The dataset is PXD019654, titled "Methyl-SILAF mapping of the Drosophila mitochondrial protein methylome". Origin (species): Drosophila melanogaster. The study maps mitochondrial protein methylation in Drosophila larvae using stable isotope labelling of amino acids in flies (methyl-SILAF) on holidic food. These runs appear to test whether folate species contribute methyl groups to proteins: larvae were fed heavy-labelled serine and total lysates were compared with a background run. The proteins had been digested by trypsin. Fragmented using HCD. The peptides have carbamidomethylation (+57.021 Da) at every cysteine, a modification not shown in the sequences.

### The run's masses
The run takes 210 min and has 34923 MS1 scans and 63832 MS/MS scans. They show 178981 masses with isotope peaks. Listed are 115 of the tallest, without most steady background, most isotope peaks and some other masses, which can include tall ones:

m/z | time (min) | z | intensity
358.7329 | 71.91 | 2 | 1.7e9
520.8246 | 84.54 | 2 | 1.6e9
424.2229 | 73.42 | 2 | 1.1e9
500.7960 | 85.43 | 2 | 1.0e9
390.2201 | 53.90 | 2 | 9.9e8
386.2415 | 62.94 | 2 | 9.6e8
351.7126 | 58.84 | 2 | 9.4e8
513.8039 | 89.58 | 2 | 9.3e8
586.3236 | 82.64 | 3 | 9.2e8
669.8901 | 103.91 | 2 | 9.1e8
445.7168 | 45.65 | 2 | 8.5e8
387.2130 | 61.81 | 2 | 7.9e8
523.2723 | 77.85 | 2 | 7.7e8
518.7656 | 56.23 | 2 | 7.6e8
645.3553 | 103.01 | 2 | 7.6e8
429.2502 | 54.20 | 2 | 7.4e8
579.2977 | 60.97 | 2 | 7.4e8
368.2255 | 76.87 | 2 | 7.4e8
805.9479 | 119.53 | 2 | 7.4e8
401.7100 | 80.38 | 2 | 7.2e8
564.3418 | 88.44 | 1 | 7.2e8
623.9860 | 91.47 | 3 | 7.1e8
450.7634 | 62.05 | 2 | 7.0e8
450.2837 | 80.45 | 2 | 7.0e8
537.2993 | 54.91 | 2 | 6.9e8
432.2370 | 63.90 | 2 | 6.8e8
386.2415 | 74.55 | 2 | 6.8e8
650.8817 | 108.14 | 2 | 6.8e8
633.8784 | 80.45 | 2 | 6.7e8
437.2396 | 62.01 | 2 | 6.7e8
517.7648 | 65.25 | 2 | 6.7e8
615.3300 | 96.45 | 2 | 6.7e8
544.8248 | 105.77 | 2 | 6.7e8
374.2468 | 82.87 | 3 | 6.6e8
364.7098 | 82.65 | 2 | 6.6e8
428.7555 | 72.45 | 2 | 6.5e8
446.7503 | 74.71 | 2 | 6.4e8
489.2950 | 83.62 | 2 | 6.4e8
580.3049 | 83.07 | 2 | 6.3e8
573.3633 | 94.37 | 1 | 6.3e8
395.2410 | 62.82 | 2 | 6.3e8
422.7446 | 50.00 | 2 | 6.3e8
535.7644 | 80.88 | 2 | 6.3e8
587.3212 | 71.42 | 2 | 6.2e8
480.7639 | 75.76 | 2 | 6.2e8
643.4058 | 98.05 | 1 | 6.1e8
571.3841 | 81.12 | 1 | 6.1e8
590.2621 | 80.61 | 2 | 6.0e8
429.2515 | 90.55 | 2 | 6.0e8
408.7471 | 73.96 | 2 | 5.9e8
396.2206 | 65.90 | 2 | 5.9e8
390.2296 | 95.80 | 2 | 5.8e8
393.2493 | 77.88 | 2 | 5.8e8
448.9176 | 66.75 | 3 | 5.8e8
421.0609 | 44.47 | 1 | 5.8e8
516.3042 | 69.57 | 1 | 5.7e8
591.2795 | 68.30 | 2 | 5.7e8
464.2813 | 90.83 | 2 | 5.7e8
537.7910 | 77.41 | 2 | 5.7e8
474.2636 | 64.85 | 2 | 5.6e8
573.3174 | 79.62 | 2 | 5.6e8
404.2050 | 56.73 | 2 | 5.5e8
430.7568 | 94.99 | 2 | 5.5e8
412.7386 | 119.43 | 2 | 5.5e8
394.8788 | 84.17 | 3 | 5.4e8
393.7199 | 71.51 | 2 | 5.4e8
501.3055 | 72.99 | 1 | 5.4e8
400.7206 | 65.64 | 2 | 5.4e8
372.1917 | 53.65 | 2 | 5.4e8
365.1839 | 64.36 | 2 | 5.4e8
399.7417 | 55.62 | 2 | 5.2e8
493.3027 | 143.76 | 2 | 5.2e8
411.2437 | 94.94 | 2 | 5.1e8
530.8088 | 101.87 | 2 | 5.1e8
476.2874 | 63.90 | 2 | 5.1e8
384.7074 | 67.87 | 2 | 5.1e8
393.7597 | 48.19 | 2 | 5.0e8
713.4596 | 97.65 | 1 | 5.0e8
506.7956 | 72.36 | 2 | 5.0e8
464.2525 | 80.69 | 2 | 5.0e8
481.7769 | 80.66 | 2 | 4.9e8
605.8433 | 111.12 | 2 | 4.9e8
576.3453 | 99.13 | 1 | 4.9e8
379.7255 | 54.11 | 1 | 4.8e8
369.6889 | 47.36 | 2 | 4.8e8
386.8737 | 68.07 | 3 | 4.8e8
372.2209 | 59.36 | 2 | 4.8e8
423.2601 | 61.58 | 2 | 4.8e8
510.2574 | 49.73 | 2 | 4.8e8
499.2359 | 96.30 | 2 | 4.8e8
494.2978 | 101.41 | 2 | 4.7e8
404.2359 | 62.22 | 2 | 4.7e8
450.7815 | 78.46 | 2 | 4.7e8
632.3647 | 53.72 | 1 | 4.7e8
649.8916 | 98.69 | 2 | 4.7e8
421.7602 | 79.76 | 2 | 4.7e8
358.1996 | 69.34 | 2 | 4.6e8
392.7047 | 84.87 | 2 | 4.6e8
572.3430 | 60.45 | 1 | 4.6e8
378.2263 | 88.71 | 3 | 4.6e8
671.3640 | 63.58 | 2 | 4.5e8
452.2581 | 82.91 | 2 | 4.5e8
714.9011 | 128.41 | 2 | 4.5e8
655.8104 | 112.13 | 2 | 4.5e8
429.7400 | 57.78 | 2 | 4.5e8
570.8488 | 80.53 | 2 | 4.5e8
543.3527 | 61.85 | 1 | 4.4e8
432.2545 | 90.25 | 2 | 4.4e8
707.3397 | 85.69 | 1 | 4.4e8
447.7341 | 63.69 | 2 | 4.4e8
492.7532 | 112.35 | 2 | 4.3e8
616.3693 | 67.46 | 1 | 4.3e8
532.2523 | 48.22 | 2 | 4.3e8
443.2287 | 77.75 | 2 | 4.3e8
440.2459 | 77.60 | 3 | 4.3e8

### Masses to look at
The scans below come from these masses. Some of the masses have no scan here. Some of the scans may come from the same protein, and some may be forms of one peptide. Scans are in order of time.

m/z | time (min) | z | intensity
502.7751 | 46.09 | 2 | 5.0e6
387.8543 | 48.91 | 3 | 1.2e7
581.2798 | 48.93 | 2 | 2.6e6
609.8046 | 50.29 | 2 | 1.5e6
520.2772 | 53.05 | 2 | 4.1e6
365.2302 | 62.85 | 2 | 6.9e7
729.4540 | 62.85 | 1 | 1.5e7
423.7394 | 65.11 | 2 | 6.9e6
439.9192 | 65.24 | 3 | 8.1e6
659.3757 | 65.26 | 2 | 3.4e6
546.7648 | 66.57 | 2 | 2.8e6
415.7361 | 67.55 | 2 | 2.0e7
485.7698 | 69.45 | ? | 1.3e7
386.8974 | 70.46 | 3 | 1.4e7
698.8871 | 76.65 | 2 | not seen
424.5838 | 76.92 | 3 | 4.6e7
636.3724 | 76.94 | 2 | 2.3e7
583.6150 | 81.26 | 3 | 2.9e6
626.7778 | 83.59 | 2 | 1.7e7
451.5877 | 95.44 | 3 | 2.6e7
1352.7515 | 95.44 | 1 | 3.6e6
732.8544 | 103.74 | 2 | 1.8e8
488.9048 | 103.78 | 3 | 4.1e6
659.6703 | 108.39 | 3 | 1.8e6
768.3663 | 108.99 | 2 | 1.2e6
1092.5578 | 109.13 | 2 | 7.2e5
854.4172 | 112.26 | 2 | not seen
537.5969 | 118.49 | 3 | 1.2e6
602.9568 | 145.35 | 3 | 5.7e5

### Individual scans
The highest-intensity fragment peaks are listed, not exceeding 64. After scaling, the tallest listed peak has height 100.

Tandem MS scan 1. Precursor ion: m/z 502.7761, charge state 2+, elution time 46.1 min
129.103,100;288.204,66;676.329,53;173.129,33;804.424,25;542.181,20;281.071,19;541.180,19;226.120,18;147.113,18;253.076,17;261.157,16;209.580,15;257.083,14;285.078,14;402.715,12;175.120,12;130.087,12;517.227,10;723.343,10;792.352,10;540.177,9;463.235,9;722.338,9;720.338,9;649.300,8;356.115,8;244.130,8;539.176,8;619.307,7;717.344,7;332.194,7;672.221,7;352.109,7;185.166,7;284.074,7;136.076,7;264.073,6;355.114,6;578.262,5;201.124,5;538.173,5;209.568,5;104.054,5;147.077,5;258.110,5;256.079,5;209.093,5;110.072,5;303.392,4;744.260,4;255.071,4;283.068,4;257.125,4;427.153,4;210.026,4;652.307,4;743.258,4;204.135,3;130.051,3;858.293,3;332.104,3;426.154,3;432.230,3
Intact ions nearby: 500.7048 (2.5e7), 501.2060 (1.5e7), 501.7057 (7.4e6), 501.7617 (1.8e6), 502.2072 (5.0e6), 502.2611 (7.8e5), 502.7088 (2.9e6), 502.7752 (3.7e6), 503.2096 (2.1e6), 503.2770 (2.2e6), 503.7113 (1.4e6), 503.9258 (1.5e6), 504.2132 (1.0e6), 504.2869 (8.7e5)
Likeliest peptide: SLKGSEDIR 0.95
Peaks accounted for: y1 +R (175.120), y2 +I (288.204), y5 +SED (619.307), y6 +G (676.329), y7 +K (804.424), y7 2+ (402.715), b2 +SL (201.124), b7 (717.344), a2 (173.129)

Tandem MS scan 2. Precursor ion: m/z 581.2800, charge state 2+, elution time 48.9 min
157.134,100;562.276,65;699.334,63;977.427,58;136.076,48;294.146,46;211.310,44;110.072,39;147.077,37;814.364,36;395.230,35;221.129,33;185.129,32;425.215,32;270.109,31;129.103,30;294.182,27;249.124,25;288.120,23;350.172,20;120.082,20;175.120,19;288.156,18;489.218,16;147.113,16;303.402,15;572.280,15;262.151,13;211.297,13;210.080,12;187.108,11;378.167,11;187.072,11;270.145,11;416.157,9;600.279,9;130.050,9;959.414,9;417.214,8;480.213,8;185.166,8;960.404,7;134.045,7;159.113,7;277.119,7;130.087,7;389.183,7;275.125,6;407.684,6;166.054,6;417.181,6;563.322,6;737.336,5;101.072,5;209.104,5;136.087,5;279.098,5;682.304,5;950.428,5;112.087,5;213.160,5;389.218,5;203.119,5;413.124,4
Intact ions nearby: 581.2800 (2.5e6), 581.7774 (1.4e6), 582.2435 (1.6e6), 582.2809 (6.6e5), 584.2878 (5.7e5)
Likeliest peptide: AIYDHHYSR 0.99
Peaks accounted for: y1 +R (175.120), y2 +S (262.151), y3 +Y (425.215), y4 +H (562.276), y5 +H (699.334), y5 2+ (350.172), y6 +D (814.364), y6 2+ (407.684), y7 +Y (977.427), y7 2+ (489.218), b2 +AI (185.129), b5 +YDH (600.279), b6 +H (737.336), y5-NH3 (682.304), y7-H2O (959.414), y7-NH3 (960.404), y7-H2O 2+ (480.213), a2 (157.134), prec-H2O 2+ (572.280), internal-HH (275.125), internal-YD (279.098), internal-YDH (416.157), imm(H) (110.072), imm(R-NH3) (112.087), imm(Y) (136.076)

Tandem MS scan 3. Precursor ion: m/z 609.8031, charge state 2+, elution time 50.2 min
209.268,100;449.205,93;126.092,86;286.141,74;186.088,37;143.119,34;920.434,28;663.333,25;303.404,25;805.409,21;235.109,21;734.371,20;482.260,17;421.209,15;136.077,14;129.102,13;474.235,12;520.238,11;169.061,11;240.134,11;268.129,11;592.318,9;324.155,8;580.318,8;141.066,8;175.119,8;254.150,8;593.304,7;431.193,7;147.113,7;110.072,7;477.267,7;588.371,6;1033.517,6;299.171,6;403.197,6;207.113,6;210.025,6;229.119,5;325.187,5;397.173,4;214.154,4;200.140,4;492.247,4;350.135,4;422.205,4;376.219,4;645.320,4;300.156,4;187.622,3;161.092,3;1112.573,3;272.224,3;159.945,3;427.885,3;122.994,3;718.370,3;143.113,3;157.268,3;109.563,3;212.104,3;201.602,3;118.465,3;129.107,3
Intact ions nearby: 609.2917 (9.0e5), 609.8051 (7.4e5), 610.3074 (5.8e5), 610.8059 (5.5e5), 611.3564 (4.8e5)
Likeliest peptide: ANLDAAGETGTAK 0.99
Peaks accounted for: y1 +K (147.113), y4 +GTA (376.219), y5 +T (477.267), y7 +GE (663.333), y8 +A (734.371), y9 +A (805.409), y10 +D (920.434), y11 +L (1033.517), b2 +AN (186.088), b3 +L (299.171), y1-H2O (129.102), y2-H2O (200.140), y7-H2O (645.320), b2-NH3 (169.061), b4-NH3 (397.173), internal-LDA (300.156)

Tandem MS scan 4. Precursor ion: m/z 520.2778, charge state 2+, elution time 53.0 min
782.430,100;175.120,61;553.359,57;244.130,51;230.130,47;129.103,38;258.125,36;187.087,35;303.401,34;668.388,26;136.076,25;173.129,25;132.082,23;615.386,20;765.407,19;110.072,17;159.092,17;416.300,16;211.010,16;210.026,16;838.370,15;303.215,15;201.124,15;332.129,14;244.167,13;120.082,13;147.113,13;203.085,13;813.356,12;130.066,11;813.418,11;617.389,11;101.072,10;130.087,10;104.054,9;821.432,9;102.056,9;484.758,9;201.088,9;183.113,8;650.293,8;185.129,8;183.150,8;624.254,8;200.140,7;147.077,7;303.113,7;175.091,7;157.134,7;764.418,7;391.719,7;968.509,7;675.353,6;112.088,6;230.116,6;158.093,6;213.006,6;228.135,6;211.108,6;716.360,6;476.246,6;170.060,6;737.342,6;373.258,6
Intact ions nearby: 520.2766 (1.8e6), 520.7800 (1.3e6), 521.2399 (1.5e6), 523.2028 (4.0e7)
Likeliest peptide: AWNDHLKR 0.99
Peaks accounted for: y1 +R (175.120), y2 +K (303.215), y3 +L (416.300), y4 +H (553.359), y5 +D (668.388), y6 +N (782.430), y6 2+ (391.719), y7 +W (968.509), y7 2+ (484.758), b2 +AW (258.125), b5 +NDH (624.254), b6 +L (737.342), y1-NH3 (158.093), y6-H2O (764.418), y6-NH3 (765.407), y7-NH3 2+ (476.246), a2 (230.130), imm(H) (110.072), imm(R-NH3) (112.088), imm(W) (159.092)

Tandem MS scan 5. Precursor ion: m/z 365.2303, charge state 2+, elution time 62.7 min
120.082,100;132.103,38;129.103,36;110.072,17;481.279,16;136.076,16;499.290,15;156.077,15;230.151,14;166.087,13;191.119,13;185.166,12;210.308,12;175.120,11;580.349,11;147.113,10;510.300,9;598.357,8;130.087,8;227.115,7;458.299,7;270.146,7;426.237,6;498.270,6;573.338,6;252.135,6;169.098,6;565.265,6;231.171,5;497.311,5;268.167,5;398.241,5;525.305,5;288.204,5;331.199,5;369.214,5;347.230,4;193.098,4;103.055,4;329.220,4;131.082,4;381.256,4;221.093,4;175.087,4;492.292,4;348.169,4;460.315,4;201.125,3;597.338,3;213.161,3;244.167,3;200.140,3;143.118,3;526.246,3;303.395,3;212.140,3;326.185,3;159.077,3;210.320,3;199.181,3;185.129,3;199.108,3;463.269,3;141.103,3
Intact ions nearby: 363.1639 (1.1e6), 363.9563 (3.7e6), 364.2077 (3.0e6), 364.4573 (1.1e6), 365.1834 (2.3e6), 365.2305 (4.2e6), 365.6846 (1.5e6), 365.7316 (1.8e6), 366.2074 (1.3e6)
Likeliest peptide: TKTPAVL 0.90
Peaks accounted for: y1 +L (132.103), y2 +V (231.171), b2 +TK (230.151), b3 +T (331.199), b5 +PA (499.290), b6 +V (598.357), y2-H2O (213.161), b2-H2O (212.140), b5-H2O (481.279), b6-H2O (580.349), internal-TPA-H2O (252.135), internal-PAV (268.167), internal-TPA (270.146), internal-TPAV (369.214), internal-KTPA (398.241)

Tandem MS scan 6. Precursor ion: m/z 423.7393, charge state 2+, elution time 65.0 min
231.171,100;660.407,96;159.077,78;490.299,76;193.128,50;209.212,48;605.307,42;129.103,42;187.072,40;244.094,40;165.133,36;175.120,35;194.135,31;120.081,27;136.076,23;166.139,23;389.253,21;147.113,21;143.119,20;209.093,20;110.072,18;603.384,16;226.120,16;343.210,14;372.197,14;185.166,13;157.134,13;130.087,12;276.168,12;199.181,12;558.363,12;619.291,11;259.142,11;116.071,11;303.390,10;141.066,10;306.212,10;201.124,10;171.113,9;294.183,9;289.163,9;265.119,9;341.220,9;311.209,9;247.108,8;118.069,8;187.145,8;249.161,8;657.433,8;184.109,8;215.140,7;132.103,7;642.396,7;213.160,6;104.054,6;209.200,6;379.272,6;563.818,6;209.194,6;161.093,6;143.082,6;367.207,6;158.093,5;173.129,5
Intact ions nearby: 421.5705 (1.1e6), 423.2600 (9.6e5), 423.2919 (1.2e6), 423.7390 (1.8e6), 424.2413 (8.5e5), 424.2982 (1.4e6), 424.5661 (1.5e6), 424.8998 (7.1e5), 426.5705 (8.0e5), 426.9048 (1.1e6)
Likeliest peptide: DAGLTITR 0.99
Peaks accounted for: y1 +R (175.120), y2 +T (276.168), y3 +I (389.253), y4 +T (490.299), y5 +L (603.384), y6 +G (660.407), b2 +DA (187.072), b3 +G (244.094), y1-NH3 (158.093), y2-NH3 (259.142), y6-H2O (642.396), a2 (159.077)

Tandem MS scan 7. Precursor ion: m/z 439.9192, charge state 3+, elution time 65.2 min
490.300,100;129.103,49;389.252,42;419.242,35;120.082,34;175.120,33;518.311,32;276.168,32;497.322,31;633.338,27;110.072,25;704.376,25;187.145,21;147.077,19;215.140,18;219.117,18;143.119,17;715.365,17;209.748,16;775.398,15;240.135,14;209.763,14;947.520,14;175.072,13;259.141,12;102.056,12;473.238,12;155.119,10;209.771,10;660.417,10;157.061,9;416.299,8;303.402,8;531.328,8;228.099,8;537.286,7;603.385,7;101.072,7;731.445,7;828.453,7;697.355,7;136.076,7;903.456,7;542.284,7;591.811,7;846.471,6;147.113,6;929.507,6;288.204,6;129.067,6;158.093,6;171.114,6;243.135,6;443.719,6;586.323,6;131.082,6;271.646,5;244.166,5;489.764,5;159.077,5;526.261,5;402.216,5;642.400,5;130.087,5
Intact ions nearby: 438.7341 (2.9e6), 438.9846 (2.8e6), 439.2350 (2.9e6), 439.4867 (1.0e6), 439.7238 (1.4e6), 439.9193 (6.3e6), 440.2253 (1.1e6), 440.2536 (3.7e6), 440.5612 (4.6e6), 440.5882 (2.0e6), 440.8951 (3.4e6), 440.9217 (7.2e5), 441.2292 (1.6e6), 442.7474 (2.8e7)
Compared with scan 6, the neutral mass is about 471.27 Da heavier. Shared peaks include that scan's y1, y2, y3, y4 and y5. Moved by the same mass: that scan's b3 to 715.365 (b7 here).
Likeliest peptide: IEKTDAGLTITR 0.99
Peaks accounted for: y1 +R (175.120), y2 +T (276.168), y3 +I (389.252), y4 +T (490.300), y5 +L (603.385), y7 +AG (731.445), y8 +D (846.471), y9 +T (947.520), b2 +IE (243.135), b7 (715.365), b8 +L (828.453), y1-NH3 (158.093), y2-NH3 (259.141), y6-H2O (642.400), b7-H2O (697.355), a2 (215.140), imm(E) (102.056)

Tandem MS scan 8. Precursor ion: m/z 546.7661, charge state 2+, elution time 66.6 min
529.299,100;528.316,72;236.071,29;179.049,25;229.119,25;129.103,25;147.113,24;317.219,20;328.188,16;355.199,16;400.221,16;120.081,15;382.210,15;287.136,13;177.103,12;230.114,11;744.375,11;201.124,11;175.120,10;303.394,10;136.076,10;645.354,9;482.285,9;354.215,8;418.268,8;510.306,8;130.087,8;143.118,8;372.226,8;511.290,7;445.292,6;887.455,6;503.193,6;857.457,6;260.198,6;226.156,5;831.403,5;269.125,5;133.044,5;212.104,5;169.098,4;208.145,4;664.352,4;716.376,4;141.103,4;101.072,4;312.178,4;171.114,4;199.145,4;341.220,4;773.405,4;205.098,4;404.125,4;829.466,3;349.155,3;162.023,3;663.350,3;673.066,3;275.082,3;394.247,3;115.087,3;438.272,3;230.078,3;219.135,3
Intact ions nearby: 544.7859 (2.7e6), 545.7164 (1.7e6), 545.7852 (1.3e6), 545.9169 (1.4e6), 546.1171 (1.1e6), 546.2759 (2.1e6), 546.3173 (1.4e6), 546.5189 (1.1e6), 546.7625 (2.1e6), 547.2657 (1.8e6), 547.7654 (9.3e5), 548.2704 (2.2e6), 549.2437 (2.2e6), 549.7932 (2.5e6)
Likeliest peptide: KINCEVIGC 0.45
Peaks accounted for: y1 +C (179.049), y2 +G (236.071), y3 +I (349.155), b6 (744.375), b7 +I (857.457), a6 (716.376), a7 (829.466), imm(C(cam)) (133.044)

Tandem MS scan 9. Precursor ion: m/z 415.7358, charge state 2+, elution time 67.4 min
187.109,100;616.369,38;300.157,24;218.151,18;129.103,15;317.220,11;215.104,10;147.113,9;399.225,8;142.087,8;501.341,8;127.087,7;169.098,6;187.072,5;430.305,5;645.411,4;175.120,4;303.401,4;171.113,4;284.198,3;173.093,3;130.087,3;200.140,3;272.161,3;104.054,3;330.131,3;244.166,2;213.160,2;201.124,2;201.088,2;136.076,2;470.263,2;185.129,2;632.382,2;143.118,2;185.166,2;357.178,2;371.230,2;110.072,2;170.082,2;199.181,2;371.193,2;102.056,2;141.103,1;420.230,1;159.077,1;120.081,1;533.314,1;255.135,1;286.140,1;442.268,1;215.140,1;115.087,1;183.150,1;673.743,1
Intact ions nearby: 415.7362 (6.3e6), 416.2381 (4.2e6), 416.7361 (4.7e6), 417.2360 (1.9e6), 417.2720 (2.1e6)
Likeliest peptide: DVDALVAK 0.99
Peaks accounted for: y1 +K (147.113), y2 +A (218.151), y3 +V (317.220), y4 +L (430.305), y5 +A (501.341), y6 +D (616.369), b2 +DV (215.104), b3 +D (330.131), y1-H2O (129.103), y1-NH3 (130.087), y2-H2O (200.140), y2-NH3 (201.124), a2 (187.109), internal-VA-CO (143.118), internal-DA-CO (159.077), internal-VA (171.113), internal-AL (185.129), internal-LV-CO (185.166), internal-DA (187.072), internal-LV (213.160), internal-ALV (284.198), internal-VDA (286.140), internal-DAL (300.157), internal-VDAL (399.225)

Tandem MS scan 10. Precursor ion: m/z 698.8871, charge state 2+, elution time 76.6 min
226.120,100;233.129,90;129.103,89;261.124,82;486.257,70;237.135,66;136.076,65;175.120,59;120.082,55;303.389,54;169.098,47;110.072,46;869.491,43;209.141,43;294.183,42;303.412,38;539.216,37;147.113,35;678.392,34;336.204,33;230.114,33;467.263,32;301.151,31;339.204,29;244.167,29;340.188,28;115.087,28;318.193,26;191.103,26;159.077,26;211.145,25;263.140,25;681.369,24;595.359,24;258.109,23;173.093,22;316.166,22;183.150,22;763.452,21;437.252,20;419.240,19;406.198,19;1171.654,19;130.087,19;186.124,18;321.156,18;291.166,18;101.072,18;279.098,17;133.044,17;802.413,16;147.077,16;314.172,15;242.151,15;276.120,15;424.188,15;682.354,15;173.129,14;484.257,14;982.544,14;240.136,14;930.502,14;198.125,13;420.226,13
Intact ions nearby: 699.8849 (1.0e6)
Likeliest peptide: PQLQKPAPAFAGTA 0.85
Peaks accounted for: y2 +TA (191.103), y9 (802.413), y10 +K (930.502), y12 +LQ (1171.654), b2 +PQ (226.120), b3 +L (339.204), b4 +Q (467.263), b5 +K (595.359), b7 +PA (763.452), y2-H2O (173.093), y3-H2O (230.114), y4-H2O (301.151), a2 (198.125), internal-APA (240.136), internal-PAF (316.166), internal-PAPAF (484.257), imm(Q) (101.072), imm(F) (120.082)

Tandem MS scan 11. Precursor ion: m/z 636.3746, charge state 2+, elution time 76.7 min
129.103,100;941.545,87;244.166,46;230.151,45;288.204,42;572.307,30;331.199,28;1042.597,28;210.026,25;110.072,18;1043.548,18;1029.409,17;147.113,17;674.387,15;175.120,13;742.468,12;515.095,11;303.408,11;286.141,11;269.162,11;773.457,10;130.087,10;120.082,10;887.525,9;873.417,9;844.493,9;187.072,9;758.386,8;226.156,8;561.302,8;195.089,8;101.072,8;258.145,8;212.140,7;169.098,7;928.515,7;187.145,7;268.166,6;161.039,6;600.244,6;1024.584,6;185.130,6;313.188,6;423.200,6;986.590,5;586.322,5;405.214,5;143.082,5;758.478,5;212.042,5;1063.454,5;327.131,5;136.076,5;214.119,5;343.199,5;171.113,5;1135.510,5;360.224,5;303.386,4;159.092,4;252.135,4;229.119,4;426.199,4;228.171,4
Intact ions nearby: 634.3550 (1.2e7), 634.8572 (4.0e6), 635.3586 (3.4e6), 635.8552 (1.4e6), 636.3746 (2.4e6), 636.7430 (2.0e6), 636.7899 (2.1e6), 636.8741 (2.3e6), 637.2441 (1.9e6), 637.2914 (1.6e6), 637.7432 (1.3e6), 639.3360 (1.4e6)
Against scan 5, this peptide measures about 542.29 Da heavier. Recurring here: that scan's b2 and b3. Shifted by that mass: scan 5's y1 to 674.387 (y6 here), y2 to 773.457 (y7 here).
Likeliest peptide: TKTPAVLSADLR 0.99
Peaks accounted for: y1 +R (175.120), y2 +L (288.204), y5 +SAD (561.302), y6 +L (674.387), y7 +V (773.457), y8 +A (844.493), y9 +P (941.545), y10 +T (1042.597), b2 +TK (230.151), b3 +T (331.199), y10-H2O (1024.584), b2-H2O (212.140), b3-H2O (313.188), internal-PAV (268.166)

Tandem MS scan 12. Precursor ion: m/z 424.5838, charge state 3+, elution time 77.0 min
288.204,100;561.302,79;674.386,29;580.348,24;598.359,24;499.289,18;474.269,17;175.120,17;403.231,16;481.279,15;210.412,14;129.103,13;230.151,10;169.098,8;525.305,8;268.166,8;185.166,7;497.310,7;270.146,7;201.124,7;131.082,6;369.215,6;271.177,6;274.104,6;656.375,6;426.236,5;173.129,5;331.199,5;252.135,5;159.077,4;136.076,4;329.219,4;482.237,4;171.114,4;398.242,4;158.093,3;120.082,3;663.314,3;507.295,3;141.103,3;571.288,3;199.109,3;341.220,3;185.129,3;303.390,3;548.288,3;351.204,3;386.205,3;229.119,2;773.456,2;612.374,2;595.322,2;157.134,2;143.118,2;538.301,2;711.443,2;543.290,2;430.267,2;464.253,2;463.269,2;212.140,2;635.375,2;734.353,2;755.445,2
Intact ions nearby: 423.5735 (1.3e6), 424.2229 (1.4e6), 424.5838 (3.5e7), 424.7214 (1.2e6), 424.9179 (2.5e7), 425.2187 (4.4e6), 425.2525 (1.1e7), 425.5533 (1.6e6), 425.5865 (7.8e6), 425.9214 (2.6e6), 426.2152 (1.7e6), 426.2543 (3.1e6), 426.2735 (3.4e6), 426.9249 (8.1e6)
Same neutral mass as scan 11, at another charge and at about the same time. Recurring here: that scan's b2, b3, y1, y2, y5, y6 and y7.
Likeliest peptide: TKTPAVLSADLR 0.99
Peaks accounted for: y1 +R (175.120), y2 +L (288.204), y3 +D (403.231), y4 +A (474.269), y5 +S (561.302), y6 +L (674.386), y7 +V (773.456), b2 +TK (230.151), b3 +T (331.199), b5 +PA (499.289), b6 +V (598.359), b7 +L (711.443), y1-NH3 (158.093), y2-NH3 (271.177), y3-NH3 (386.205), y5-H2O (543.290), y6-H2O (656.375), y7-H2O (755.445), b2-H2O (212.140), b5-H2O (481.279), b6-H2O (580.348), internal-SA-CO (131.082), internal-PA-CO (141.103), internal-AV-CO (143.118), internal-SA (159.077), internal-PA (169.098), internal-AV (171.114), internal-LS-CO (173.129), internal-TP (199.109), internal-LS (201.124), internal-DL (229.119), internal-TPA-H2O (252.135), internal-PAV (268.166), internal-TPA (270.146), internal-SAD (274.104), internal-TPAV (369.215), internal-KTPA (398.242)

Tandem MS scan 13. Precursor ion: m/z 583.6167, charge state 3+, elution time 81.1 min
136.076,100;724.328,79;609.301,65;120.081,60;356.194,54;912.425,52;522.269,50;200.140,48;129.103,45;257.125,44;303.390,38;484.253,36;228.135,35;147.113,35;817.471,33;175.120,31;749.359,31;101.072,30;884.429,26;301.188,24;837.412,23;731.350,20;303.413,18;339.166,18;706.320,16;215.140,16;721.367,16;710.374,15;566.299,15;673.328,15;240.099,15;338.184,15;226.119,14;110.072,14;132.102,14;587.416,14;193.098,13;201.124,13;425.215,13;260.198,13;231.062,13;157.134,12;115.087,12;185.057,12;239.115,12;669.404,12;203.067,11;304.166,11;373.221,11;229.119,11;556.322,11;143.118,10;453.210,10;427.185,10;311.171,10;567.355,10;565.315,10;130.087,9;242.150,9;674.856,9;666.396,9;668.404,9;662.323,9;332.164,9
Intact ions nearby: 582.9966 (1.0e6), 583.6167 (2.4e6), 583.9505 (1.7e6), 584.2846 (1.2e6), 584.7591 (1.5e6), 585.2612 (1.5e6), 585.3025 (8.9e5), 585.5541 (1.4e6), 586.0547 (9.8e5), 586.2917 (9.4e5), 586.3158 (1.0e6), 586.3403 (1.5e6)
Likeliest peptide: ASRPYSSYLDSPSYR 0.99
Peaks accounted for: y1 +R (175.120), y2 +Y (338.184), y3 +S (425.215), y4 +P (522.269), y5 +S (609.301), y6 +D (724.328), y7 +L (837.412), b6 (662.323), b7 +S (749.359), b8 +Y (912.425), b7-H2O (731.350), a7 (721.367), a8 (884.429), imm(Y) (136.076)

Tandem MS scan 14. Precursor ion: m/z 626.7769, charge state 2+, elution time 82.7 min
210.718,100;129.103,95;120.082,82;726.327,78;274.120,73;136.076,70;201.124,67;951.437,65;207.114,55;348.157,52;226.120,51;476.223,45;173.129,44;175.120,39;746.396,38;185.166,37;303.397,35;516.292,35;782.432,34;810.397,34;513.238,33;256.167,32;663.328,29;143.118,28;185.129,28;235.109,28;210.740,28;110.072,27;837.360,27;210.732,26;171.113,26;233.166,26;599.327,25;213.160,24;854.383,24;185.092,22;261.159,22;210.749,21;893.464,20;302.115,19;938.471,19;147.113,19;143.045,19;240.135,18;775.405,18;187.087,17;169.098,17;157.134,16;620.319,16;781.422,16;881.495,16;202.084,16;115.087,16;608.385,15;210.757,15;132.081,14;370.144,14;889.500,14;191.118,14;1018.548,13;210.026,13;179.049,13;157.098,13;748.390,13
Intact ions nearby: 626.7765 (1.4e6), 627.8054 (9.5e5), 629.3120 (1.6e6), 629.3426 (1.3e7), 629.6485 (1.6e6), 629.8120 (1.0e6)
Likeliest peptide: DWPQGTFCNK 0.99
Peaks accounted for: y1 +K (147.113), y2 +N (261.159), y6 (726.327), y7 +Q (854.383), y8 +P (951.437), y8 2+ (476.223), b2 +DW (302.115), y1-H2O (129.103), y7-NH3 (837.360), a2 (274.120), imm(F) (120.082)

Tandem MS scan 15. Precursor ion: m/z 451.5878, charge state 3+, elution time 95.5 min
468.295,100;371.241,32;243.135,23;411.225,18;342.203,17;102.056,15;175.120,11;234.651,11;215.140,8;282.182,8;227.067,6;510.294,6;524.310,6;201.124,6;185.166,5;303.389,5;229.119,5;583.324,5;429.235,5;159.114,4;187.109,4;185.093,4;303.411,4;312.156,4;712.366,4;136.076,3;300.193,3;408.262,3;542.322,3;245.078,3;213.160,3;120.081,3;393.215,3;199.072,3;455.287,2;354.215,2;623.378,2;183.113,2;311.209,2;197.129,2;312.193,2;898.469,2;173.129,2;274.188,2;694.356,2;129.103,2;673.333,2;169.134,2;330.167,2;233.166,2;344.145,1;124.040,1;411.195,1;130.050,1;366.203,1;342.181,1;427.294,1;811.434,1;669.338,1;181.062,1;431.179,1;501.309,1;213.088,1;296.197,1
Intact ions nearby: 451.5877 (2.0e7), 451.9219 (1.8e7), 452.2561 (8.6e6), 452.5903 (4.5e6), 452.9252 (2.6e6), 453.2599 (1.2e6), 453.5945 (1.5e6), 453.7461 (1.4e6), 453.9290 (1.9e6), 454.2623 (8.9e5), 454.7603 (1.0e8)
Likeliest peptide: IEVISVEDPPVR 0.99
Peaks accounted for: y1 +R (175.120), y2 +V (274.188), y3 +P (371.241), y4 +P (468.295), y4 2+ (234.651), y5 +D (583.324), y6 +E (712.366), y7 +V (811.434), y8 +S (898.469), b2 +IE (243.135), b3 +V (342.203), b4 +I (455.287), b5 +S (542.322), y3-NH3 (354.215), y6-H2O (694.356), b5-H2O (524.310), b6-H2O (623.378), a2 (215.140), a4 (427.294), internal-SV-CO (159.114), internal-PV-CO (169.134), internal-IS-CO (173.129), internal-IS-H2O (183.113), internal-DP-CO (185.093), internal-VI-CO (185.166), internal-SV (187.109), internal-PV (197.129), internal-IS (201.124), internal-DP (213.088), internal-VI (213.160), internal-ED-H2O (227.067), internal-EV (229.119), internal-ED (245.078), internal-VIS-H2O (282.182), internal-VIS (300.193), internal-VED (344.145), internal-EVIS (429.235), internal-SVED (431.179), imm(E) (102.056)

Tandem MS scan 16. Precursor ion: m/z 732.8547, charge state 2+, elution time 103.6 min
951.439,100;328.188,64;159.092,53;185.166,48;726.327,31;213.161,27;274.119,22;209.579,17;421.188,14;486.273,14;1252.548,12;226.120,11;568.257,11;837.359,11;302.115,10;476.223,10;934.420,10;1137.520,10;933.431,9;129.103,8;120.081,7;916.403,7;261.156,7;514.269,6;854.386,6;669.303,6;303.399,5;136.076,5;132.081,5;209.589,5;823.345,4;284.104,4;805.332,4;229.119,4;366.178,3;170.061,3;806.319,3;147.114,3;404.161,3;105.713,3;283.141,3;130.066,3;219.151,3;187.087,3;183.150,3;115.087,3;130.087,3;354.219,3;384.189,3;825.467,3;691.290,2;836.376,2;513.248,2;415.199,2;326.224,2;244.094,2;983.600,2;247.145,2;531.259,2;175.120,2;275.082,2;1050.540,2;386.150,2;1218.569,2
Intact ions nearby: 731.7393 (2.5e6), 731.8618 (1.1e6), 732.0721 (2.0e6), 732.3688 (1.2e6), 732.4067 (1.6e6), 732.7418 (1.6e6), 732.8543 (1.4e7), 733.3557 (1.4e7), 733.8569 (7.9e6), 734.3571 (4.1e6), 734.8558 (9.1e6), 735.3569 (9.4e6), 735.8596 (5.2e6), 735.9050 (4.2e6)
Compared with scan 14, this peptide measures about 212.16 Da heavier. The peaks in common include that scan's y1, y2, y6, y7, y8 and y8 2+. Shifted by that mass: that scan's b2 to 514.269 (b4 here).
Likeliest peptide: VLDWPQGTFCNK 0.99
Peaks accounted for: y1 +K (147.114), y2 +N (261.156), y3 +C (421.188), y4 +F (568.257), y5 +T (669.303), y6 +G (726.327), y7 +Q (854.386), y8 +P (951.439), y8 2+ (476.223), y9 +W (1137.520), y10 +D (1252.548), b2 +VL (213.161), b3 +D (328.188), b4 +W (514.269), y1-H2O (129.103), y1-NH3 (130.087), y3-NH3 (404.161), y7-H2O (836.376), y7-NH3 (837.359), y8-H2O (933.431), y8-NH3 (934.420), a2 (185.166), a4 (486.273), internal-PQ (226.120), internal-LD (229.119), internal-DW-CO (274.119), internal-CN (275.082), internal-PQG (283.141), internal-DW (302.115), internal-PQGT (384.189), internal-LDW (415.199), internal-PQGTF (531.259), internal-PQGTFC (691.290), imm(F) (120.081), imm(W) (159.092)

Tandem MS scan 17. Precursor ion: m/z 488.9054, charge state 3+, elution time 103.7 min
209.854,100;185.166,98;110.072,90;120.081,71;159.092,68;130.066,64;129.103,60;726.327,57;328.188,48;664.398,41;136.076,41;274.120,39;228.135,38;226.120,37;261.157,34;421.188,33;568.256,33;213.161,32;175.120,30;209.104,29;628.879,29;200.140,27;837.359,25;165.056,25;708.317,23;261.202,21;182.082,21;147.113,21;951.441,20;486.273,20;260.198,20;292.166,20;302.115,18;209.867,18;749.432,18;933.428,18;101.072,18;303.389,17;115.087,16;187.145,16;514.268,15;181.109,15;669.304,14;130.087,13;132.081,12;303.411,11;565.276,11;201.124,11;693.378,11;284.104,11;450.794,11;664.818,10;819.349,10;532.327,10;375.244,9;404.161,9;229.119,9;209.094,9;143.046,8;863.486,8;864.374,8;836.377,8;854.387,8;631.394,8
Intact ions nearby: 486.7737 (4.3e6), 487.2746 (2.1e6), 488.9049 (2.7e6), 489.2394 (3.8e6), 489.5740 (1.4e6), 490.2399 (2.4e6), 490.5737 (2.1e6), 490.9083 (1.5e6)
The same neutral mass as scan 16, in a different charge state and at about the same time. Recurring here: scan 16's y1, y2, y3, y4, y5, y6, y7 and y8.
Likeliest peptide: VLDWPQGTFCNK 0.99
Peaks accounted for: y1 +K (147.113), y2 +N (261.157), y3 +C (421.188), y4 +F (568.256), y5 +T (669.304), y6 +G (726.327), y7 +Q (854.387), y8 +P (951.441), b2 +VL (213.161), b3 +D (328.188), b4 +W (514.268), y1-H2O (129.103), y1-NH3 (130.087), y3-NH3 (404.161), y6-H2O (708.317), y7-H2O (836.377), y7-NH3 (837.359), y8-H2O (933.428), a2 (185.166), a4 (486.273), imm(Q) (101.072), imm(F) (120.081), imm(W) (159.092)

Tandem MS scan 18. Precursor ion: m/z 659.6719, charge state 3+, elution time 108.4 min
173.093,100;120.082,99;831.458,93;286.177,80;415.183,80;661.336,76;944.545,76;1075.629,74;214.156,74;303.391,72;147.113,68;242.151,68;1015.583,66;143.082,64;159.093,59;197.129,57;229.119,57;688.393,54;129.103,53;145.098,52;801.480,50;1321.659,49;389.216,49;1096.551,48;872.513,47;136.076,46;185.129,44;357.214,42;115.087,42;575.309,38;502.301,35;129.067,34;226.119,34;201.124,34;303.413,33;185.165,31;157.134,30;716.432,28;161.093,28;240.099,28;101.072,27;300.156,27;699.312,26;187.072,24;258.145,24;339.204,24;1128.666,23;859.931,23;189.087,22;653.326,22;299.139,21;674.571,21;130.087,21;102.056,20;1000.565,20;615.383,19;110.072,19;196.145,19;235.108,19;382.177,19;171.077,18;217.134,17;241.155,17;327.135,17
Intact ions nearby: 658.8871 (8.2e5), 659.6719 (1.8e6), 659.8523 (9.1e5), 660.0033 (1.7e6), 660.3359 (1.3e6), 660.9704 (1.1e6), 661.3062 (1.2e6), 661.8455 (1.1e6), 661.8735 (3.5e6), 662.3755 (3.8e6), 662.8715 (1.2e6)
Likeliest peptide: AAVLDWPQGTFCNKIEK 0.90
Peaks accounted for: y1 +K (147.113), y9 (1096.551), y11 +PQ (1321.659), y11 2+ (661.336), b2 +AA (143.082), b3 +V (242.151), y1-H2O (129.103), y1-NH3 (130.087), y2-H2O (258.145), a2 (115.087), a3 (214.156), imm(Q) (101.072), imm(E) (102.056), imm(F) (120.082), imm(W) (159.093)

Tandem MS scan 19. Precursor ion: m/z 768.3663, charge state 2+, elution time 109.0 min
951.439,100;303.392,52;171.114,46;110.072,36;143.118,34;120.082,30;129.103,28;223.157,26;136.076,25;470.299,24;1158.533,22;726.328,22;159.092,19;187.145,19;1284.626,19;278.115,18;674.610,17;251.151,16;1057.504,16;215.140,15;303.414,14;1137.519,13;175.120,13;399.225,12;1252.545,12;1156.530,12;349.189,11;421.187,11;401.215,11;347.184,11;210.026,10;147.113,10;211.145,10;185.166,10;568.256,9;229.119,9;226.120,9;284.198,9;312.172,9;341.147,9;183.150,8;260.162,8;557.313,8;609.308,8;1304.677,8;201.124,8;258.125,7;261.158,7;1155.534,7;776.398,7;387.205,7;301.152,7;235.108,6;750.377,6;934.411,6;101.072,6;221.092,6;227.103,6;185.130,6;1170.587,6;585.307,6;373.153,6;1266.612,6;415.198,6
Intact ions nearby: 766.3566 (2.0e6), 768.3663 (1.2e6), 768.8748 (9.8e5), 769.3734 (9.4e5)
Against scan 16, the neutral mass is about 71.02 Da heavier. The peaks in common include that scan's y1, y2, y3, y4, y6, y8, y9 and y10. Moved by the same mass: scan 16's b4 to 585.307 (b5 here).
Likeliest peptide: AVLDWPQGTFCNK 0.90
Peaks accounted for: y1 +K (147.113), y2 +N (261.158), y3 +C (421.187), y4 +F (568.256), y6 +GT (726.328), y8 +PQ (951.439), y9 +W (1137.519), y10 +D (1252.545), b2 +AV (171.114), b3 +L (284.198), b4 +D (399.225), b5 +W (585.307), y1-H2O (129.103), y8-NH3 (934.411), a2 (143.118), a5 (557.313), internal-LDW (415.198), imm(Q) (101.072), imm(F) (120.082), imm(W) (159.092)

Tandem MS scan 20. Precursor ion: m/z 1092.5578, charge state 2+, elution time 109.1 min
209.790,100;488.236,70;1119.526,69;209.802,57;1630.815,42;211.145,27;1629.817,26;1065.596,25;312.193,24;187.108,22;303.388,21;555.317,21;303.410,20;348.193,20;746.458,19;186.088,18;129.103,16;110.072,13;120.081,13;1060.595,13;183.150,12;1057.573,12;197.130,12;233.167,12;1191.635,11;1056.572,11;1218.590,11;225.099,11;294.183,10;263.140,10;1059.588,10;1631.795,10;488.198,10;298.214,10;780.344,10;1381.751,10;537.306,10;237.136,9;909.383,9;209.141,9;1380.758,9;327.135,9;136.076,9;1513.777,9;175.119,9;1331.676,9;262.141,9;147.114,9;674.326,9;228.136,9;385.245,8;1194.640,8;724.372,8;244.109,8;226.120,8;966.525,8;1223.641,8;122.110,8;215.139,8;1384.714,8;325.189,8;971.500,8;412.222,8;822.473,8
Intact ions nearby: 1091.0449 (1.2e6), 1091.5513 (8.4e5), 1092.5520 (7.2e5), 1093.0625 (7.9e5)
Likeliest peptide: DKPLTPNSLVPLEYEPEDK 0.99
Peaks accounted for: y1 +K (147.114), y2 +D (262.141), y4 +PE (488.236), y6 +YE (780.344), y7 +E (909.383), y9 +PL (1119.526), y10 +V (1218.590), y11 +L (1331.676), y14 +PNS (1629.817), b5 (555.317), b9 (966.525), b10 +V (1065.596), y1-H2O (129.103), b2-H2O (226.120), b5-H2O (537.306), internal-PLT-H2O (294.183), internal-PLT (312.193), internal-PNSL (412.222), imm(Y) (136.076), y14 13C (1630.815)

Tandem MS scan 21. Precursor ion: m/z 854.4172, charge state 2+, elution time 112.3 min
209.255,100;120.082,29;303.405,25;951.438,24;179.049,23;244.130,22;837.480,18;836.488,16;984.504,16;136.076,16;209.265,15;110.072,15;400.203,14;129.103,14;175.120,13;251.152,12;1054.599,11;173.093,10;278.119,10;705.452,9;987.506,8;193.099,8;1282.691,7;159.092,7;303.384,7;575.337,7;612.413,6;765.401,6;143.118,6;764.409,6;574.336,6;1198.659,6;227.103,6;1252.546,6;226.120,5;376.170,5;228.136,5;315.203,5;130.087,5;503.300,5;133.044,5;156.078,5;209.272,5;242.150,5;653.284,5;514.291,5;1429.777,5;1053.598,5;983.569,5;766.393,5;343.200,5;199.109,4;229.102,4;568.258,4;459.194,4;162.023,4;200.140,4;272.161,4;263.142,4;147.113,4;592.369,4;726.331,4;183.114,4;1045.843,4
Against scan 19, the neutral mass is about 172.10 Da heavier. Recurring here: scan 19's y1, y4, y6, y8 and y10.
Likeliest peptide: TAAVLDWPQGTFCNK 0.99
Peaks accounted for: y1 +K (147.113), y4 +FCN (568.258), y6 +GT (726.331), y8 +PQ (951.438), y10 +DW (1252.546), b2 +TA (173.093), b3 +A (244.130), b4 +V (343.200), y1-H2O (129.103), y1-NH3 (130.087), b3-H2O (226.120), a4 (315.203), imm(F) (120.082), imm(C(cam)) (133.044), imm(W) (159.092)

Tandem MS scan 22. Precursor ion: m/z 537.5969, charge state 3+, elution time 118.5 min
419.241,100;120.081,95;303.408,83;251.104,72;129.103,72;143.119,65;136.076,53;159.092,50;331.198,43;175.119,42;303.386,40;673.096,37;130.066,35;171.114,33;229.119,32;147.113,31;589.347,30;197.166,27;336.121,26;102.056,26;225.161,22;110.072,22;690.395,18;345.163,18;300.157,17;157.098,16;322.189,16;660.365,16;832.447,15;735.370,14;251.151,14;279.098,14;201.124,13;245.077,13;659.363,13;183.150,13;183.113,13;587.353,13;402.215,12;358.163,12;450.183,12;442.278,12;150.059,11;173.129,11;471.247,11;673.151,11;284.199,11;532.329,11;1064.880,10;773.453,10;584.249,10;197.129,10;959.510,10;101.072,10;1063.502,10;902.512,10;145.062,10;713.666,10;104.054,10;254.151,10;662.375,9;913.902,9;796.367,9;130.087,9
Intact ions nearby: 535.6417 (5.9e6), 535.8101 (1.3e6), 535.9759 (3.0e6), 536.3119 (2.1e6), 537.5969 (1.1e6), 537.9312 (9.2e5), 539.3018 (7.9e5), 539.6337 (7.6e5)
Likeliest peptide: DYGVLDEETGIPFR 0.99
Peaks accounted for: y1 +R (175.119), y2 +F (322.189), y3 +P (419.241), y4 +I (532.329), y5 +G (589.347), y6 +T (690.395), y9 +DEE (1063.502), b2 +DY (279.098), b3 +G (336.121), y3-NH3 (402.215), a2 (251.104), internal-LDE (358.163), imm(E) (102.056), imm(F) (120.081), imm(Y) (136.076)

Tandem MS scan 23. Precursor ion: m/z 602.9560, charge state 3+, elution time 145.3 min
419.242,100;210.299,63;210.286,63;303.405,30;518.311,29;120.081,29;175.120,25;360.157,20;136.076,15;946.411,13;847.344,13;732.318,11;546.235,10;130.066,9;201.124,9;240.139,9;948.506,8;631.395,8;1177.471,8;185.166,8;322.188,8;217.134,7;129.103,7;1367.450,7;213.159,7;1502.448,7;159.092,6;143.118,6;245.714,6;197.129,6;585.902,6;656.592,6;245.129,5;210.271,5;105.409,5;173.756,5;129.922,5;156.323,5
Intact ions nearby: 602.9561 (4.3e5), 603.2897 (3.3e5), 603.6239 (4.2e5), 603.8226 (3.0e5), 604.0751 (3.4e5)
Likeliest peptide: DPFWWDVDDLVPFR 0.99
Peaks accounted for: y1 +R (175.120), y2 +F (322.188), y3 +P (419.242), y4 +V (518.311), y5 +L (631.395), b3 +DPF (360.157), b4 +W (546.235), b5 +W (732.318), b6 +D (847.344), b7 +V (946.411), internal-LV-CO (185.166), internal-VP (197.129), internal-LV (213.159), internal-PF-CO (217.134), internal-PF (245.129), imm(F) (120.081), imm(W) (159.092)

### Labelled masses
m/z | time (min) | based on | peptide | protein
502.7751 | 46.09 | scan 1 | SLKGSEDIR | Mf5 protein (Q9VFC7)
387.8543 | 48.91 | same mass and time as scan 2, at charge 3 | AIYDHHYSR | Mf5 protein (Q9VFC7)
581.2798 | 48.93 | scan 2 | AIYDHHYSR | Mf5 protein (Q9VFC7)
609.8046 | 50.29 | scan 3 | ANLDAAGETGTAK | Faf2
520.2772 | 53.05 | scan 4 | AWNDHLKR | Mf5 protein (Q9VFC7)
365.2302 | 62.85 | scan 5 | TKTPAVL | Etfb
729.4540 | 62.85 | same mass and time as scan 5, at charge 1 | TKTPAVL | Etfb
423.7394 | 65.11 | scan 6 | DAGLTITR | Etfb
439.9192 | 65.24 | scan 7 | IEKTDAGLTITR | Etfb
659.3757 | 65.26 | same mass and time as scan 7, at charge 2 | IEKTDAGLTITR | Etfb
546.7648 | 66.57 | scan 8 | KINCEVIGC (only a guess) | Prx2, if the peptide is right
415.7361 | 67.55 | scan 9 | DVDALVAK | Etfb
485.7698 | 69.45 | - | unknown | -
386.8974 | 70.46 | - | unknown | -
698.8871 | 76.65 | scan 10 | PQLQKPAPAFAGTA | Prx2
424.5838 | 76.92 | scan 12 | TKTPAVLSADLR | Etfb
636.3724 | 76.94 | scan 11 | TKTPAVLSADLR | Etfb
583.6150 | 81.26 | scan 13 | ASRPYSSYLDSPSYR | Mf5 protein (Q9VFC7)
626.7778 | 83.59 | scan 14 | DWPQGTFCNK | Etfb
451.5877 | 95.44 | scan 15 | IEVISVEDPPVR | Etfb
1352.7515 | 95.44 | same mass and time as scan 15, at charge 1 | IEVISVEDPPVR | Etfb
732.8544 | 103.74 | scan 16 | VLDWPQGTFCNK | Etfb
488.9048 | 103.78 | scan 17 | VLDWPQGTFCNK | Etfb
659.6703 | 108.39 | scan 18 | AAVLDWPQGTFCNKIEK | Etfb
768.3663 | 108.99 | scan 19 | AVLDWPQGTFCNK | Etfb
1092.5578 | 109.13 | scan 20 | DKPLTPNSLVPLEYEPEDK | Mf5 protein (Q9VFC7)
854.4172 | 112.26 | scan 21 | TAAVLDWPQGTFCNK | Etfb
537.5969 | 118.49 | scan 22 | DYGVLDEETGIPFR | Prx2
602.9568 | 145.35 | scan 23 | DPFWWDVDDLVPFR | Mf5 protein (Q9VFC7)

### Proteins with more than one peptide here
- Scans 1, 2, 4, 13, 20 and 23: 6 peptides of Mf5 protein (Mf, Q9VFC7). These scans cover residues 28-36, 43-57, 91-99, 110-117, 135-153 and 310-323 of its 365 residues.
- Scans 5, 6, 7, 9, 11, 12, 14, 15, 16, 17, 18, 19 and 21: 11 peptides of Electron transfer flavoprotein subunit beta (Etfb, Q8MR58). These scans cover residues 137-163, 174-185, 221-232 and 240-247 of its 254 residues.
- Scans 10 and 22: 2 peptides of Peroxiredoxin 2 (Prx2, Q9V3P0). These scans cover residues 2-15 and 110-123 of its 194 residues. Scan 8 may belong here too.